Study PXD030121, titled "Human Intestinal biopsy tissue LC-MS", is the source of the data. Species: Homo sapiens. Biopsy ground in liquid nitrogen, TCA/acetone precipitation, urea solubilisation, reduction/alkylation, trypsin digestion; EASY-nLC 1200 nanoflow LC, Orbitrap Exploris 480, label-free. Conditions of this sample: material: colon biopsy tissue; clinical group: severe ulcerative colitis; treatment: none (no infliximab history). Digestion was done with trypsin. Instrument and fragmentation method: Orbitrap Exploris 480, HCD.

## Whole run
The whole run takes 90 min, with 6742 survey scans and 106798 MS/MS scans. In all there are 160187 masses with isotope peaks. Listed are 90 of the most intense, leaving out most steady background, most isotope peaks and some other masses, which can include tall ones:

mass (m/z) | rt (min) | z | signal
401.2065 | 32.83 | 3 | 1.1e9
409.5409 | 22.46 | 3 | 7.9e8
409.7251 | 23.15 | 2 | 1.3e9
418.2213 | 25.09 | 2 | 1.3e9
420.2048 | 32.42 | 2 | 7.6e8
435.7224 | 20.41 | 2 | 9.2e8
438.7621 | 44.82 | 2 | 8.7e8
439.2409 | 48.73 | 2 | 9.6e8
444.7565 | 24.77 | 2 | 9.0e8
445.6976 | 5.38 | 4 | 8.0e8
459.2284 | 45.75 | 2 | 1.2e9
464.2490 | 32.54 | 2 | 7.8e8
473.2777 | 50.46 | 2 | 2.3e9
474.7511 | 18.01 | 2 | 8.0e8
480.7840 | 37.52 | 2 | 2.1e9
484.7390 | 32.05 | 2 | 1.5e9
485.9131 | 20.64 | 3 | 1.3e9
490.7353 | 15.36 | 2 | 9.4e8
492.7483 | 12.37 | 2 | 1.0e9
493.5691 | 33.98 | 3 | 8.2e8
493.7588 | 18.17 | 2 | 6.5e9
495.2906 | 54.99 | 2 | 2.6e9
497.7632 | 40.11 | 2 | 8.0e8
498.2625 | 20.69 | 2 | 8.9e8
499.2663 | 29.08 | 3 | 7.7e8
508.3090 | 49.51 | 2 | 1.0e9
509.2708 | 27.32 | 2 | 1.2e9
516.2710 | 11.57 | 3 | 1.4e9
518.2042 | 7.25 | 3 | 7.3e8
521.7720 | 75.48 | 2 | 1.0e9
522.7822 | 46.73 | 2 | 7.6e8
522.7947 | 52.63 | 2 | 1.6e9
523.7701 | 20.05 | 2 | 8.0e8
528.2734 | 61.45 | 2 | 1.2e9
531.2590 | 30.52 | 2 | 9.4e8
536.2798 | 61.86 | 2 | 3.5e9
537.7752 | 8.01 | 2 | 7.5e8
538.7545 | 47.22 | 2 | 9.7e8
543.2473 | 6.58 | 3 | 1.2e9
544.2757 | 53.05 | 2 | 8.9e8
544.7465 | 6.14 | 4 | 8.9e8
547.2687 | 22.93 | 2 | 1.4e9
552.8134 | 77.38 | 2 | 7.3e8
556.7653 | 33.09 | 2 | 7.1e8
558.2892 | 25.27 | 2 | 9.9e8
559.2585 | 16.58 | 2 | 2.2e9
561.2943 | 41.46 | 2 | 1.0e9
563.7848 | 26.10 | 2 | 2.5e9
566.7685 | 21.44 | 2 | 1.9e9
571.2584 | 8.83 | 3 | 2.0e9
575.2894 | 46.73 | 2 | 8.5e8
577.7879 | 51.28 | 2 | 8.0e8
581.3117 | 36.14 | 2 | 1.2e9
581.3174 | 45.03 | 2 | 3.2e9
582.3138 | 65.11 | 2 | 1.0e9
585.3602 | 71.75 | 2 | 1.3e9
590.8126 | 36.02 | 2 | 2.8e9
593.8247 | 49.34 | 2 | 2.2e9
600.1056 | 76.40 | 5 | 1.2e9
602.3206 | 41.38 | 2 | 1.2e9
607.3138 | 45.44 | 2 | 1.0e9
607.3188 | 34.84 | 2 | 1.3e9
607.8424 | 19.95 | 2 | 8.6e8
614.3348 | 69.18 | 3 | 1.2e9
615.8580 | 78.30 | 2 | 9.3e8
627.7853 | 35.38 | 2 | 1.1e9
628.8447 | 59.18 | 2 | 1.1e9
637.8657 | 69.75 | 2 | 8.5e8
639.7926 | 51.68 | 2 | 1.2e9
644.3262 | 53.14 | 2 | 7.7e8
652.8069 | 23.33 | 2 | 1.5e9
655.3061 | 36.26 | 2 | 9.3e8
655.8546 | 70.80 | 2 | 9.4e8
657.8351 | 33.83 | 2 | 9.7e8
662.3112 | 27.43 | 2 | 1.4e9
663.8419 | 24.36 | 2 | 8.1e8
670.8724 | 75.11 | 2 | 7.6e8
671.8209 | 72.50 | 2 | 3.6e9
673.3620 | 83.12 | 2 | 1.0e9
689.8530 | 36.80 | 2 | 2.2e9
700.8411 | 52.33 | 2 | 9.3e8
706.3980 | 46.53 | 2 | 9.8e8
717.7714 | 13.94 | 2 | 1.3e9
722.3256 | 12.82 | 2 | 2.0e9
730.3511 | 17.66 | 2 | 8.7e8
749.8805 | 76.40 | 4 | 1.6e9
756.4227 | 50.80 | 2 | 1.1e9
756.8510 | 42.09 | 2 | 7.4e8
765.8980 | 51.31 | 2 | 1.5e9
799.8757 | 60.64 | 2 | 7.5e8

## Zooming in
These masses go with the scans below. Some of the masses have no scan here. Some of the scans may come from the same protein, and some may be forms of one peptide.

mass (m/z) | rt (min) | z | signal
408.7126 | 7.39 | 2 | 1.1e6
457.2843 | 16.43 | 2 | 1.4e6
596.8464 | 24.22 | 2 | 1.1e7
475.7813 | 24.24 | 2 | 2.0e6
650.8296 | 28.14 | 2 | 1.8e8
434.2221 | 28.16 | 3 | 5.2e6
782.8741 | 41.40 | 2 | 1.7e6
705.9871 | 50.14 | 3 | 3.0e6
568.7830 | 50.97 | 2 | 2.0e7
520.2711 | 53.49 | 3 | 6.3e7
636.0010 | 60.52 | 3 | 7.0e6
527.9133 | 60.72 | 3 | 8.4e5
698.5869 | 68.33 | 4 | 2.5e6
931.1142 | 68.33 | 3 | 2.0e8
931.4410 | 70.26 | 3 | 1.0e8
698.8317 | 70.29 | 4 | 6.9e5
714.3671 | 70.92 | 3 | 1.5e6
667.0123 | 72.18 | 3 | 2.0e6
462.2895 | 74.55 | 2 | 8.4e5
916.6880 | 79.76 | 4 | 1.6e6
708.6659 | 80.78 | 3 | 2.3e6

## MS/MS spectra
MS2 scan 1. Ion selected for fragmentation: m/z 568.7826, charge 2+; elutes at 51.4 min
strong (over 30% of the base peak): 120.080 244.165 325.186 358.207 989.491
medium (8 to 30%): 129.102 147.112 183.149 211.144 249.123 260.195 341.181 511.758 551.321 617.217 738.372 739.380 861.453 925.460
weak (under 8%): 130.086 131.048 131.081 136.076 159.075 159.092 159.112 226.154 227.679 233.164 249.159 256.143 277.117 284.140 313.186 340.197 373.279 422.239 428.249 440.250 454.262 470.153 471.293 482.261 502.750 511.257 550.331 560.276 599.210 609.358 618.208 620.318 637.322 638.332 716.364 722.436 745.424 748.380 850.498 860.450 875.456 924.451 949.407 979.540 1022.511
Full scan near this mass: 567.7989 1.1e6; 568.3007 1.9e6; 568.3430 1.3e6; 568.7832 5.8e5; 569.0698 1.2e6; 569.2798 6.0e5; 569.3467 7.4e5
Peptide: FEDE[-18.0106]NFILK
Posterior probability: 60%
Could also be: FED[-18.0106]ENFILK (confidence 30%); other (confidence 10%)
The doubt is over which residue is modified.
Interpreted peaks (best match):
147.112,y1
260.195,y2
373.279,y3
745.424,y6
860.450,y7
989.491,y8
277.117,b2
617.217,b5
129.102,y1-H2O
130.086,y1-NH3
599.210,b5-H2O
249.123,a2
470.153,internal EDE[-18.0106]N
120.080,imm F

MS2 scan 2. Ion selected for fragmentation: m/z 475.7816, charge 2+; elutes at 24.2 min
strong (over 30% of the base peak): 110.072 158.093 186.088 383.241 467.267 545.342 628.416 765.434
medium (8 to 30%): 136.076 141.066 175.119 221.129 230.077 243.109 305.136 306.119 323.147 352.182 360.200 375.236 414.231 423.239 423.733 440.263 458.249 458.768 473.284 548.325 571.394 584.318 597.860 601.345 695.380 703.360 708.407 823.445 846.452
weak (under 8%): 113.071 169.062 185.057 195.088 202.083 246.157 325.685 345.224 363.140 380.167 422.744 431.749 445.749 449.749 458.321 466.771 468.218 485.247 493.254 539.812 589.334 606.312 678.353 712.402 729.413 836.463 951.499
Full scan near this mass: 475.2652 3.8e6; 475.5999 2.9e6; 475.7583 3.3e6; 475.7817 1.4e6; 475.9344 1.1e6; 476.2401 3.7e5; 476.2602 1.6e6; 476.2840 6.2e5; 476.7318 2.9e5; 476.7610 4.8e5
Peptide: ANHGLLVAR
Posterior probability: 99%
Interpreted peaks:
175.119,y1
246.157,y2
345.224,y3
571.394,y5
628.416,y6
383.241,y7++
440.263,y8++
186.088,b2
323.147,b3
380.167,b4
493.254,b5
431.749,y8-NH3++
169.062,b2-NH3
305.136,b3-H2O
306.119,b3-NH3
363.140,b4-NH3
158.093,a2
466.771,prec-H2O++
467.267,prec-NH3++
195.088,internal HG
110.072,imm H

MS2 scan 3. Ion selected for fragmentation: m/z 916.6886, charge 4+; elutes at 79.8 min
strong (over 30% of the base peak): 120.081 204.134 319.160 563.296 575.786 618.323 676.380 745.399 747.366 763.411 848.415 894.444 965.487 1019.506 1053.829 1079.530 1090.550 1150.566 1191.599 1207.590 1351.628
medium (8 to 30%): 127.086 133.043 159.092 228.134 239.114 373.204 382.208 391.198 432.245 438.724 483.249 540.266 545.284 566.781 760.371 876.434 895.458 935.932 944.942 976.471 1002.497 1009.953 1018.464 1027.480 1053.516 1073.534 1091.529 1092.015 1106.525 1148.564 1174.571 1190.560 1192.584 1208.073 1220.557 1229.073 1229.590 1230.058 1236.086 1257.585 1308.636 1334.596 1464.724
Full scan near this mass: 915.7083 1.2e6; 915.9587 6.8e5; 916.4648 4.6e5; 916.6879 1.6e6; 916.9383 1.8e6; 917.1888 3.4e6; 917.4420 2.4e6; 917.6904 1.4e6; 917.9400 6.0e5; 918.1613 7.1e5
Peptide: HTGPGILSMANAGPNTNGSQFFIC[+57.0215]TAK[+43.0058]TEWLDGK
Posterior probability: 90%
Interpreted peaks:
204.134,y2
319.160,y3
432.245,y4
618.323,y5
747.366,y6
848.415,y7
1019.506,y8
1090.550,y9
1191.599,y10
1351.628,y11
1464.724,y12
1229.073,y21++
1257.585,y22++
239.114,b2
563.296,b6
676.380,b7
763.411,b8
382.208,b8++
894.444,b9
965.487,b10
483.249,b10++
1079.530,b11
540.266,b11++
1150.566,b12
575.786,b12++
1207.590,b13
760.371,b16++
1002.497,y8-NH3
1073.534,y9-NH3
1174.571,y10-NH3
1334.596,y11-NH3
1220.557,y21-NH3++
545.284,b6-H2O
745.399,b8-H2O
373.204,b8-H2O++
876.434,b9-H2O
438.724,b9-H2O++
566.781,b12-H2O++
1190.560,b13-NH3
944.942,b20-NH3++
1018.464,b21-NH3++
120.081,imm F
133.043,imm C(cam)
159.092,imm W

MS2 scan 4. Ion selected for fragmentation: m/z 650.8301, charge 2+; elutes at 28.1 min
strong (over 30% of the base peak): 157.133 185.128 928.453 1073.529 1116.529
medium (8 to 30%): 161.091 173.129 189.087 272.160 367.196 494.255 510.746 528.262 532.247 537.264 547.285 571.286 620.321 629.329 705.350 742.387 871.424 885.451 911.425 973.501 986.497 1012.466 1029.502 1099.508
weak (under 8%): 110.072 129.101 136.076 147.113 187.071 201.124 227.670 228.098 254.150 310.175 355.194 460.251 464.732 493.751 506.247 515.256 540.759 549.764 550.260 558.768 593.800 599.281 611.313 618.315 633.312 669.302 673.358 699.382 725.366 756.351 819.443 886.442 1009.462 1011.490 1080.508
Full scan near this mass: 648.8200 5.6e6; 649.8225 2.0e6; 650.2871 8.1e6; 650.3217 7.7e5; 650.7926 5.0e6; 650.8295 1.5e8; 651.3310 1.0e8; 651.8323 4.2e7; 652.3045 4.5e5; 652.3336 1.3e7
Peptide: ALSTGEK[+43.0058]GFGYK
Posterior probability: 85%
Could also be: other (confidence 15%)
Interpreted peaks:
147.113,y1
310.175,y2
367.196,y3
571.286,y5
742.387,y6
871.424,y7
928.453,y8
464.732,y8++
1029.502,y9
515.256,y9++
1116.529,y10
558.768,y10++
185.128,b2
272.160,b3
129.101,y1-H2O
725.366,y6-NH3
911.425,y8-NH3
1011.490,y9-H2O
1012.466,y9-NH3
506.247,y9-H2O++
1099.508,y10-NH3
549.764,y10-H2O++
550.260,y10-NH3++
254.150,b3-H2O
355.194,b4-H2O
157.133,a2
161.091,internal ST-CO
173.129,internal LS-CO
187.071,internal GE
189.087,internal ST
201.124,internal LS
136.076,imm Y

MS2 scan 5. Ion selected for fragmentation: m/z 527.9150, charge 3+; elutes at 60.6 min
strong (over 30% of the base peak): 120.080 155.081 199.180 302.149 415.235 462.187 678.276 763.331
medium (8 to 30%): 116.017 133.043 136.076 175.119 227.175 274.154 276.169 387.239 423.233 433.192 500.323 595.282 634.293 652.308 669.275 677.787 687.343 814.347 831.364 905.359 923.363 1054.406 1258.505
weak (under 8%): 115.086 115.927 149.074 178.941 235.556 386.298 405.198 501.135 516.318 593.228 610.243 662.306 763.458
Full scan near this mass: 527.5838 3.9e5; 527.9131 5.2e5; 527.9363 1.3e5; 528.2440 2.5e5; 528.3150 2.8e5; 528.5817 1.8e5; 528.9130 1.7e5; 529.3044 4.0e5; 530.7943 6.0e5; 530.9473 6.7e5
Peptide: IIPGFMC[+57.0215]Q[-17.0265]GGDFTR
Posterior probability: 75%
Could also be: other (confidence 25%)
Interpreted peaks:
175.119,y1
276.169,y2
423.233,y3
595.282,y5
652.308,y6
763.331,y7
923.363,y8
462.187,y8++
1054.406,y9
1258.505,y11
678.276,y12++
227.175,b2
634.293,y6-H2O
905.359,y8-H2O
669.275,y12-H2O++
199.180,a2
155.081,internal PG
302.149,internal PGF
415.235,internal IPGF
433.192,internal PGFM
120.080,imm F
133.043,imm C(cam)

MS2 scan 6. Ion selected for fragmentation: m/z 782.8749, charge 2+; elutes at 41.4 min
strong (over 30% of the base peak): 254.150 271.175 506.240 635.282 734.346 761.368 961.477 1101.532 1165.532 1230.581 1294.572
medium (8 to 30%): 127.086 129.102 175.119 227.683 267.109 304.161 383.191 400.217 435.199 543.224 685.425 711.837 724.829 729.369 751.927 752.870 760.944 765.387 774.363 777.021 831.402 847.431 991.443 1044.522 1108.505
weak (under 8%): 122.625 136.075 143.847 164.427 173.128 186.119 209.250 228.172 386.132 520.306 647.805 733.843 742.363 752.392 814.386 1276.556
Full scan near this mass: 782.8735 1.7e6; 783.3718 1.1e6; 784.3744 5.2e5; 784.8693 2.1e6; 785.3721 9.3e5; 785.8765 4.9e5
Peptide: VK[+43.0058]EGM[+15.9949]NIVEAMER
Posterior probability: 65%
Could also be: [+43.0058]-VKEGM[+15.9949]NIVEAMER (confidence 25%)
The doubt is over which residue is modified.
Interpreted peaks (best match):
175.119,y1
304.161,y2
435.199,y3
506.240,y4
635.282,y5
734.346,y6
847.431,y7
961.477,y8
1108.505,y9
1165.532,y10
1294.572,y11
271.175,b2
400.217,b3
831.402,b7
1101.532,y10-CH4SO
1230.581,y11-CH4SO
1276.556,y11-H2O
724.829,y12-NH3++
254.150,b2-NH3
383.191,b3-NH3
814.386,b7-NH3
774.363,prec-NH3++

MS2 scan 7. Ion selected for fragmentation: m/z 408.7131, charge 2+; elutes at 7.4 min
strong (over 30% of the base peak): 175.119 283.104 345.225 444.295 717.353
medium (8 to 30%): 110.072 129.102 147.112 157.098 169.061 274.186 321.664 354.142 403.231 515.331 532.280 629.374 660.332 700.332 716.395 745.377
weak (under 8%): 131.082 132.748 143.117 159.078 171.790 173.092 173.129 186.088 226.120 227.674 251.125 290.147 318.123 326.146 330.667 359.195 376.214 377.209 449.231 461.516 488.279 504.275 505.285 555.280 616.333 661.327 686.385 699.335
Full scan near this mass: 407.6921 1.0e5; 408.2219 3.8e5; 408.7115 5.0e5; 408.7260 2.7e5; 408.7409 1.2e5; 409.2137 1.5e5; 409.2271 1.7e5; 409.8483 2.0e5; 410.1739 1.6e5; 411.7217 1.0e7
Peptide: VGQELDR
Posterior probability: 99%
Interpreted peaks:
175.119,y1
290.147,y2
403.231,y3
660.332,y5
330.667,y5++
717.353,y6
157.098,b2
321.664,y5-H2O++
700.332,y6-NH3
129.102,a2
186.088,internal GQ

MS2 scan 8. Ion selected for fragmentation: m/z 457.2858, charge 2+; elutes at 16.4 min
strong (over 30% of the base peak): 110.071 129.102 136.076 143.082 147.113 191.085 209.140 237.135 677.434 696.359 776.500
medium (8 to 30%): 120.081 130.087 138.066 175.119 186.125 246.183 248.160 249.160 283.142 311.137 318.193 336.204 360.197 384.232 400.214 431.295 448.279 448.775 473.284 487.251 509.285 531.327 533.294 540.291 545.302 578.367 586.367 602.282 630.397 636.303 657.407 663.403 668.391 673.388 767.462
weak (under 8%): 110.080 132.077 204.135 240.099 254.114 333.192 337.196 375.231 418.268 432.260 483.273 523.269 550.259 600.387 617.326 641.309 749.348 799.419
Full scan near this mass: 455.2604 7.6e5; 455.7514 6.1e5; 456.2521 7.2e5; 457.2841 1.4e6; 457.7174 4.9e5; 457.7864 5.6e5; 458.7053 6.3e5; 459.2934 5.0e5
Peptide: HVVFGKVK
Posterior probability: 99%
Interpreted peaks:
147.113,y1
246.183,y2
431.295,y4
578.367,y5
677.434,y6
776.500,y7
237.135,b2
336.204,b3
483.273,b4
540.291,b5
668.391,b6
767.462,b7
384.232,b7++
129.102,y1-H2O
130.087,y1-NH3
318.193,b3-H2O
375.231,b7-H2O++
209.140,a2
448.279,prec-H2O++
448.775,prec-NH3++
186.125,internal GK
333.192,internal FGK
432.260,internal VFGK
110.071,imm H
120.081,imm F

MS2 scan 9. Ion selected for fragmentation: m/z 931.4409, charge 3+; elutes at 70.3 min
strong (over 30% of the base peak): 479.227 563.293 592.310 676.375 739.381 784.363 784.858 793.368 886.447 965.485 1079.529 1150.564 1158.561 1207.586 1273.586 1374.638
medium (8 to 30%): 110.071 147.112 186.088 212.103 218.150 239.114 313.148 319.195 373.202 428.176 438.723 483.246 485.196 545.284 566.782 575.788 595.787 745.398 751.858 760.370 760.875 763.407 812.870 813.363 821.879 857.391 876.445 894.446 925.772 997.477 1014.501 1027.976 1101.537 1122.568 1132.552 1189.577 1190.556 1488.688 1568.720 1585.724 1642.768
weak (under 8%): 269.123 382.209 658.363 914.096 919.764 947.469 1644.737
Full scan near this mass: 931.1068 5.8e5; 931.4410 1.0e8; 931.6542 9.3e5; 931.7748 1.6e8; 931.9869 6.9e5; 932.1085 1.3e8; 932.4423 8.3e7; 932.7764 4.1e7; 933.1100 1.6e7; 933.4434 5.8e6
Relative to scan 3, the neutral mass is about 871.42 Da lighter. Shared peaks include that scan's b9, b10, b10++, b11, b12, b12++, b13 and b16++. Moved by the same mass, divided by the ion's charge: that scan's y21++ to 793.368 (y14++ here), y22++ to 821.879 (y15++ here).
Peptide: HTGPGILSMANAGPNTN[+0.9840]GSQFFIC[+57.0215]TAK
Posterior probability: 99%
Interpreted peaks:
147.112,y1
218.150,y2
319.195,y3
479.227,y4
592.310,y5
739.381,y6
886.447,y7
1014.501,y8
1101.537,y9
1158.561,y10
1273.586,y11
1374.638,y12
1488.688,y13
1585.724,y14
793.368,y14++
821.879,y15++
857.391,y16++
239.114,b2
563.293,b6
676.375,b7
763.407,b8
382.209,b8++
894.446,b9
965.485,b10
483.246,b10++
1079.529,b11
1150.564,b12
575.788,b12++
1207.586,b13
760.370,b16++
997.477,y8-NH3
784.363,y14-H2O++
784.858,y14-NH3++
812.870,y15-H2O++
813.363,y15-NH3++
545.284,b6-H2O
658.363,b7-H2O
745.398,b8-H2O
373.202,b8-H2O++
876.445,b9-H2O
438.723,b9-H2O++
947.469,b10-H2O
1132.552,b12-H2O
566.782,b12-H2O++
1189.577,b13-H2O
1190.556,b13-NH3
595.787,b13-NH3++
751.858,b16-NH3++
1122.568,a12
925.772,prec-NH3+++
186.088,internal AN
212.103,internal PN
269.123,internal GPN
313.148,internal PNT
428.176,internal PNTN[+0.9840]
485.196,internal PNTN[+0.9840]G
110.071,imm H
760.875,b16++ 13C

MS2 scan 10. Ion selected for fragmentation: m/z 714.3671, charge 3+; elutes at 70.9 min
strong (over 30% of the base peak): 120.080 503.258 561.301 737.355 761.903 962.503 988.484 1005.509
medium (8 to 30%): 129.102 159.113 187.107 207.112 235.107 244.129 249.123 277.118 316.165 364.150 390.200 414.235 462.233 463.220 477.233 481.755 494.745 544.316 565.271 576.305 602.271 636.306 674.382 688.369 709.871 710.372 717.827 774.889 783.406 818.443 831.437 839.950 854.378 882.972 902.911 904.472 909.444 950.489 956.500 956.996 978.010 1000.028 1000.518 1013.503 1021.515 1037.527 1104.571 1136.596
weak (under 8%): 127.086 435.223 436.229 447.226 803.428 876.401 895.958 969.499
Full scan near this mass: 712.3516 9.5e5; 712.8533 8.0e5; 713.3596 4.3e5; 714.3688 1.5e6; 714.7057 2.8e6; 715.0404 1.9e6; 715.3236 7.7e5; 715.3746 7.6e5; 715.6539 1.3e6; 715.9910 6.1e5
Peptide: VSFELFADKVPK[+43.0058]TAENFR
Posterior probability: 90%
Interpreted peaks:
436.229,y3
565.271,y4
636.306,y5
737.355,y6
1005.509,y8
503.258,y8++
1104.571,y9
709.871,y12++
783.406,y13++
839.950,y14++
904.472,y15++
978.010,y16++
1021.515,y17++
187.107,b2
463.220,b4
576.305,b5
1037.527,b9
1136.596,b10
988.484,y8-NH3
494.745,y8-NH3++
774.889,y13-NH3++
831.437,y14-NH3++
895.958,y15-NH3++
969.499,y16-NH3++
316.165,b3-H2O
159.113,a2
435.223,a4
207.112,internal SF-CO
235.107,internal SF
244.129,internal DK
249.123,internal FE-CO
277.118,internal FE
364.150,internal SFE
390.200,internal FEL
414.235,internal ADKV
447.226,internal LFAD
462.233,internal FADK
477.233,internal SFEL
120.080,imm F
710.372,y12++ 13C

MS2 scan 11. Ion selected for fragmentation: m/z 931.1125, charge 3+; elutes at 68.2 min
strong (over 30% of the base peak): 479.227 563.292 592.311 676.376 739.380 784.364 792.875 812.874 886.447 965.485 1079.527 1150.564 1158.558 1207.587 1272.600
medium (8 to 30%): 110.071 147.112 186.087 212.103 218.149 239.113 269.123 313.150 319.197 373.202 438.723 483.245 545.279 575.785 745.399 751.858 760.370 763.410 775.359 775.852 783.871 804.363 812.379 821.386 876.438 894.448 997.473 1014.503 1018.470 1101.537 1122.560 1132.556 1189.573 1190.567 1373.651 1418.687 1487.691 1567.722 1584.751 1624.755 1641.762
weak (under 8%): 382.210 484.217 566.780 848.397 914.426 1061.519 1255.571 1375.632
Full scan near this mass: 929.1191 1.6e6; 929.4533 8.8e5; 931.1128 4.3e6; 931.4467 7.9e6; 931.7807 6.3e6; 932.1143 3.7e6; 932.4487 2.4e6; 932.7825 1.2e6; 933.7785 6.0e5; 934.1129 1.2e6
Compared with scan 9, this peptide measures about 0.99 Da lighter. Shared peaks include scan 9's y3, y4, y5, y6, y7, y8, y9 and y10. Moved by the same mass, divided by the ion's charge: that scan's y11 to 1272.600, y12 to 1373.651, y13 to 1487.691, y14 to 1584.751, y14++ to 792.875.
Peptide: HTGPGILSMANAGPNTNGSQFFIC[+57.0215]TAK
Posterior probability: 99%
Interpreted peaks:
147.112,y1
218.149,y2
319.197,y3
479.227,y4
592.311,y5
739.380,y6
886.447,y7
1014.503,y8
1101.537,y9
1158.558,y10
1272.600,y11
1373.651,y12
1487.691,y13
1584.751,y14
792.875,y14++
1641.762,y15
821.386,y15++
239.113,b2
563.292,b6
676.376,b7
763.410,b8
382.210,b8++
894.448,b9
965.485,b10
483.245,b10++
1079.527,b11
1150.564,b12
575.785,b12++
1207.587,b13
1418.687,b15
760.370,b16++
997.473,y8-NH3
1255.571,y11-NH3
1567.722,y14-NH3
783.871,y14-H2O++
784.364,y14-NH3++
812.379,y15-H2O++
812.874,y15-NH3++
848.397,y16-NH3++
545.279,b6-H2O
745.399,b8-H2O
373.202,b8-H2O++
876.438,b9-H2O
438.723,b9-H2O++
1061.519,b11-H2O
1132.556,b12-H2O
566.780,b12-H2O++
1189.573,b13-H2O
1190.567,b13-NH3
751.858,b16-NH3++
1018.470,b21-NH3++
186.087,internal AN
212.103,internal PN
269.123,internal GPN
313.150,internal PNT
484.217,internal PNTNG
110.071,imm H

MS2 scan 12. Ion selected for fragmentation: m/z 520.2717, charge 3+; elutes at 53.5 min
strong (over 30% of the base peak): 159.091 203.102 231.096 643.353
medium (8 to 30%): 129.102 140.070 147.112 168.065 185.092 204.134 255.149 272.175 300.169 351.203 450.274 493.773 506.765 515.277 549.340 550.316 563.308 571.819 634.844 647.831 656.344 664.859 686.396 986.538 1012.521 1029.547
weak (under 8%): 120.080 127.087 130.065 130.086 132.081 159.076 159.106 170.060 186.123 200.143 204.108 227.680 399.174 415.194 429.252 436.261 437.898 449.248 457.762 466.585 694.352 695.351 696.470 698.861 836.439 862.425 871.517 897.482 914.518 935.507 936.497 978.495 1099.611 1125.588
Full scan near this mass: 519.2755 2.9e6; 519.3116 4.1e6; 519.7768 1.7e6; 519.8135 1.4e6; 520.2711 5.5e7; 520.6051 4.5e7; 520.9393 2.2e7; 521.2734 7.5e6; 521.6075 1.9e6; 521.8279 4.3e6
Peptide: TEWLDGK[+43.0058]HVVFGK
Posterior probability: 90%
Interpreted peaks:
147.112,y1
204.134,y2
351.203,y3
450.274,y4
549.340,y5
686.396,y6
429.252,y7++
914.518,y8
457.762,y8++
1029.547,y9
515.277,y9++
571.819,y10++
664.859,y11++
231.096,b2
129.102,y1-H2O
130.086,y1-NH3
186.123,y2-H2O
449.248,y8-NH3++
1012.521,y9-NH3
506.765,y9-NH3++
563.308,y10-NH3++
656.344,y11-NH3++
203.102,a2
272.175,internal WL-CO
300.169,internal WL
415.194,internal WLD
120.080,imm F
159.091,imm W

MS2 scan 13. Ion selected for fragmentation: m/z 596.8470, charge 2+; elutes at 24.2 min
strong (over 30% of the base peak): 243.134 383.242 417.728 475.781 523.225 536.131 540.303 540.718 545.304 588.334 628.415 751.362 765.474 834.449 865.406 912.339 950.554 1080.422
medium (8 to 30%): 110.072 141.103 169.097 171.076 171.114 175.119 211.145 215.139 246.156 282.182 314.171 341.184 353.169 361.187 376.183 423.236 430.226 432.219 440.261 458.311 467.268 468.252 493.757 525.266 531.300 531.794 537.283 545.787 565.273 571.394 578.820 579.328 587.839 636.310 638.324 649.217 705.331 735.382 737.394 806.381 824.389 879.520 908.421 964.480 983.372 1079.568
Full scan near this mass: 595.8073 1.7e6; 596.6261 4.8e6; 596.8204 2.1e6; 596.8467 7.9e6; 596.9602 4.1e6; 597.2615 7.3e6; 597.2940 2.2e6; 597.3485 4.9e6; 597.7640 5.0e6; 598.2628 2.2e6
Against scan 2, the neutral mass is about 242.13 Da heavier. The two peak together, so the shorter may have broken off the longer in the ion source. Recurring here: that scan's y1, y2, y5, y6, y7++ and y8++. Shifted by that mass: scan 2's b3 to 565.273 (b5 here), b5 to 735.382 (b7 here).
Peptide: LEANHGLLVAR
Posterior probability: 99%
Interpreted peaks:
175.119,y1
246.156,y2
458.311,y4
571.394,y5
628.415,y6
765.474,y7
383.242,y7++
879.520,y8
440.261,y8++
950.554,y9
475.781,y9++
540.303,y10++
243.134,b2
314.171,b3
565.273,b5
735.382,b7
467.268,y9-NH3++
531.300,y10-H2O++
531.794,y10-NH3++
215.139,a2
537.283,a5
587.839,prec-H2O++
588.334,prec-NH3++
110.072,imm H
Likely co-fragmented peptide: HGAGAEISTVNPEQYSK (3+, m/z 596.63): b6 523.225, y4 525.266, b7 636.310, y6 751.362, b9 824.389, y7 865.406, y8 964.480

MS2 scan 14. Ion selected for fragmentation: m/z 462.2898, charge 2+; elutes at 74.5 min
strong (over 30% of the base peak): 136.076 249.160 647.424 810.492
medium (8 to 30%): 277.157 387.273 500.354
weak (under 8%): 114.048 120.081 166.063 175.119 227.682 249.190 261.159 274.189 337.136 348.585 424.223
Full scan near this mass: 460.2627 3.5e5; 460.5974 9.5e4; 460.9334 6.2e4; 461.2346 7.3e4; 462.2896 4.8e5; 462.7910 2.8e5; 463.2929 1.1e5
Peptide: IYFLLVR
Posterior probability: 99%
Interpreted peaks:
175.119,y1
274.189,y2
387.273,y3
500.354,y4
647.424,y5
810.492,y6
277.157,b2
424.223,b3
249.160,a2
261.159,internal FL
120.081,imm F
136.076,imm Y

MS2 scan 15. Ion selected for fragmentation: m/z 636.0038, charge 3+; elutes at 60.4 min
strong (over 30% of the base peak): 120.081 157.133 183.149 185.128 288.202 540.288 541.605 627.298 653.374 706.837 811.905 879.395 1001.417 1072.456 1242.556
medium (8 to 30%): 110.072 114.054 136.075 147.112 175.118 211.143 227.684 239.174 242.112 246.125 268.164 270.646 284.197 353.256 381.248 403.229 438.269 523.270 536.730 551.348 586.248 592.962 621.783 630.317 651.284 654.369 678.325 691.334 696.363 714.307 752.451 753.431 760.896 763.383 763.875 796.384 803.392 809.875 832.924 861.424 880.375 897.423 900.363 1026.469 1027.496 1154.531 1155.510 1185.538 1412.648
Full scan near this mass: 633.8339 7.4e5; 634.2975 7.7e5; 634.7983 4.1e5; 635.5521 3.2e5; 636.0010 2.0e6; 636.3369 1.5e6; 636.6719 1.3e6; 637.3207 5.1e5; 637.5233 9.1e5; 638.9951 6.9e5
Peptide: ALVPLGIGIATGEQC[+57.0215]HNR
Posterior probability: 99%
Interpreted peaks:
175.118,y1
586.248,y4
714.307,y5
900.363,y7
1001.417,y8
1072.456,y9
536.730,y9++
1185.538,y10
1242.556,y11
621.783,y11++
678.325,y12++
1412.648,y13
706.837,y13++
763.383,y14++
811.905,y15++
541.605,y15+++
185.128,b2
284.197,b3
381.248,b4
551.348,b6
803.392,y15-NH3++
157.133,a2
353.256,a4
630.317,prec-NH3+++
183.149,internal PL-CO
211.143,internal PL
268.164,internal PLG
438.269,internal PLGIG
110.072,imm H

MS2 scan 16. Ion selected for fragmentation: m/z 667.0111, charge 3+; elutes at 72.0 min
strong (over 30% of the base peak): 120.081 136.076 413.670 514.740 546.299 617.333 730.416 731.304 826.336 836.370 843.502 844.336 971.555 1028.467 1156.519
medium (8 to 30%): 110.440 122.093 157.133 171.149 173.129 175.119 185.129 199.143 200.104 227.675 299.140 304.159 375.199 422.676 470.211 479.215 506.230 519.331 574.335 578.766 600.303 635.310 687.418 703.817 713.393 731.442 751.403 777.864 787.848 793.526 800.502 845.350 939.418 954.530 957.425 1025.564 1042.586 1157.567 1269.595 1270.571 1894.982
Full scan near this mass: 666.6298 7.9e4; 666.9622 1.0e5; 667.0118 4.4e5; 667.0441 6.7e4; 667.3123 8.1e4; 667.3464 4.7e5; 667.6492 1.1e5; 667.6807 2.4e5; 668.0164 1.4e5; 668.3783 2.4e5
Peptide: SHDTTSNTLAQLLAK[+43.0058]AER
Posterior probability: 90%
Interpreted peaks:
175.119,y1
304.159,y2
375.199,y3
546.299,y4
617.333,y5
730.416,y6
843.502,y7
971.555,y8
1042.586,y9
844.336,b8
422.676,b8++
957.425,b9
479.215,b9++
1028.467,b10
514.740,b10++
1156.519,b11
578.766,b11++
1269.595,b12
635.310,b12++
600.303,y5-NH3
713.393,y6-NH3
954.530,y8-NH3
1025.564,y9-NH3
1894.982,y17-NH3
826.336,b8-H2O
413.670,b8-H2O++
939.418,b9-H2O
470.211,b9-H2O++
506.230,b10-NH3++
157.133,internal LA-CO
185.129,internal LA
200.104,internal AQ

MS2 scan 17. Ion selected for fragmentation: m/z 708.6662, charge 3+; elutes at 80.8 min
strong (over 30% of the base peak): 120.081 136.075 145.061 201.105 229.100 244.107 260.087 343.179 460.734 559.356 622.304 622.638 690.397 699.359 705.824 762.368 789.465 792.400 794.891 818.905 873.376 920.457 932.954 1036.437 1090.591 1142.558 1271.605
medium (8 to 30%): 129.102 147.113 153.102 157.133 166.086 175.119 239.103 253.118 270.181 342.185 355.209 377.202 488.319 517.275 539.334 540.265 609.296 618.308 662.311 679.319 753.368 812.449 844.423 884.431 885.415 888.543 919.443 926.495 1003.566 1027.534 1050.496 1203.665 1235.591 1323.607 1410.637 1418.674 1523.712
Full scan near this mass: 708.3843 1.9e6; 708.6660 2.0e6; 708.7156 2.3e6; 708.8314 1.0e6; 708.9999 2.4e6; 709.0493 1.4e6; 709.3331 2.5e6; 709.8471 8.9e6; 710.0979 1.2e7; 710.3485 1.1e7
Peptide: SGDPMILSC[+57.0215]LMEHLYTEK
Posterior probability: 99%
Interpreted peaks:
147.113,y1
377.202,y3
540.265,y4
919.443,y7
1050.496,y8
1323.607,y10
662.311,y10++
1410.637,y11
705.824,y11++
1523.712,y12
762.368,y12++
818.905,y13++
884.431,y14++
932.954,y15++
622.304,y15+++
145.061,b2
260.087,b3
129.102,y1-H2O
753.368,y12-H2O++
342.185,internal PMI
136.075,imm Y
622.638,y15+++ 13C
Likely co-fragmented peptide: VQHQDALQISDVVMASLLR (3+, m/z 708.38): y1 175.119, y4 488.319, y5 559.356, b6 679.319, y6 690.397, y7 789.465, b7 792.400, b8 920.457, y9 1003.566, y10 1090.591

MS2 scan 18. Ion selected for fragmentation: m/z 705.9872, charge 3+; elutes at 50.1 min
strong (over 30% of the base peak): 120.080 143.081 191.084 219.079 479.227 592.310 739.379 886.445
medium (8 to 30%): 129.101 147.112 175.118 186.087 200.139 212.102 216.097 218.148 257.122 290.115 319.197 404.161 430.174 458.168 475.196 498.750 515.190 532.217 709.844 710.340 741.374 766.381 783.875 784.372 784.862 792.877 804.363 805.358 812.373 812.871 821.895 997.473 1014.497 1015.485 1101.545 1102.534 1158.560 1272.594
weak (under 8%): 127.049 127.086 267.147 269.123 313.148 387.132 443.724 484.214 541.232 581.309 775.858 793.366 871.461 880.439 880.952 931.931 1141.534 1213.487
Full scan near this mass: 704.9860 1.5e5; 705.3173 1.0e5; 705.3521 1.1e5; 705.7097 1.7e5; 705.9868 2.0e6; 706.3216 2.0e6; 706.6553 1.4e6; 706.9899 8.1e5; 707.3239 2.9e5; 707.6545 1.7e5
Against scan 11, the neutral mass is about 675.38 Da lighter. Recurring here: that scan's y5, y6, y7, y8, y9, y10, y11 and y14++. Moved by the same mass: that scan's b9 to 219.079 (b2 here), b10 to 290.115 (b3 here), b11 to 404.161 (b4 here), b12 to 475.196 (b5 here), b13 to 532.217 (b6 here).
Peptide: SMANAGPNTNGSQFFIC[+57.0215]TAK
Posterior probability: 99%
Interpreted peaks:
147.112,y1
218.148,y2
319.197,y3
479.227,y4
592.310,y5
739.379,y6
886.445,y7
443.724,y7++
1014.497,y8
1101.545,y9
1158.560,y10
1272.594,y11
792.877,y14++
219.079,b2
290.115,b3
404.161,b4
475.196,b5
532.217,b6
129.101,y1-H2O
200.139,y2-H2O
997.473,y8-NH3
498.750,y8-H2O++
1141.534,y10-NH3
783.875,y14-H2O++
784.372,y14-NH3++
812.373,y15-H2O++
812.871,y15-NH3++
387.132,b4-NH3
458.168,b5-NH3
515.190,b6-NH3
1213.487,b13-NH3
191.084,a2
186.087,internal AN
212.102,internal PN
216.097,internal NT
257.122,internal ANA
269.123,internal GPN
313.148,internal PNT
484.214,internal PNTNG
120.080,imm F

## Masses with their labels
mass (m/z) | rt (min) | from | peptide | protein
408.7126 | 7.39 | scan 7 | VGQELDR | RENBP
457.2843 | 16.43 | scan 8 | HVVFGKVK | PPIA
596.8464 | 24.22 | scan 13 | LEANHGLLVAR | CAVIN3
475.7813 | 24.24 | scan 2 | ANHGLLVAR | CAVIN3
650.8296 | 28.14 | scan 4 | ALSTGEK[+43.0058]GFGYK | PPIA
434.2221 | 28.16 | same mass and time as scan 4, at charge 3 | ALSTGEK[+43.0058]GFGYK | PPIA
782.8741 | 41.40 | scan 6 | VK[+43.0058]EGM[+15.9949]NIVEAMER (site uncertain) | PPIA
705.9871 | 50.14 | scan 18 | SMANAGPNTNGSQFFIC[+57.0215]TAK | PPIA (or a close relative)
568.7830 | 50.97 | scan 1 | FEDE[-18.0106]NFILK (site uncertain) | PPIA
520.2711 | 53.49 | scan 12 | TEWLDGK[+43.0058]HVVFGK | PPIA
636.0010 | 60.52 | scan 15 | ALVPLGIGIATGEQC[+57.0215]HNR | ENOSF1
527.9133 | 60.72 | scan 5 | IIPGFMC[+57.0215]Q[-17.0265]GGDFTR (uncertain) | PPIA (or a close relative), if the peptide is right
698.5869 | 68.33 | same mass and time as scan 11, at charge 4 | HTGPGILSMANAGPNTNGSQFFIC[+57.0215]TAK | PPIA
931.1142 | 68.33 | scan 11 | HTGPGILSMANAGPNTNGSQFFIC[+57.0215]TAK | PPIA
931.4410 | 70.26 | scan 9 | HTGPGILSMANAGPNTN[+0.9840]GSQFFIC[+57.0215]TAK | PPIA
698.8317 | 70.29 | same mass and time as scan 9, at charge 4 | HTGPGILSMANAGPNTN[+0.9840]GSQFFIC[+57.0215]TAK | PPIA
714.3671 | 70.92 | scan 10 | VSFELFADKVPK[+43.0058]TAENFR | PPIA
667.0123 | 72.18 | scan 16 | SHDTTSNTLAQLLAK[+43.0058]AER | CAVIN3
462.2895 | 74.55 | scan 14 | IYFLLVR | VPS26A (or a close relative)
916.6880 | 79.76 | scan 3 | HTGPGILSMANAGPNTNGSQFFIC[+57.0215]TAK[+43.0058]TEWLDGK | PPIA
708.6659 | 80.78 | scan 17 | SGDPMILSC[+57.0215]LMEHLYTEK | GLG1

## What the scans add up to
- Scans 1, 3, 4, 6, 8, 9, 10, 11, 12 and 18: 9 peptides of Peptidyl-prolyl cis-trans isomerase A (PPIA, P62937). These scans cover residues 20-49 and 83-144 of its 165 residues. 1 of the peptides could also come from a close relative. Scan 5 may belong here too.
- Scans 2, 13 and 16: 3 peptides of Caveolae-associated protein 3 (CAVIN3, Q969G5). These scans cover residues 70-87 and 109-119 of its 261 residues.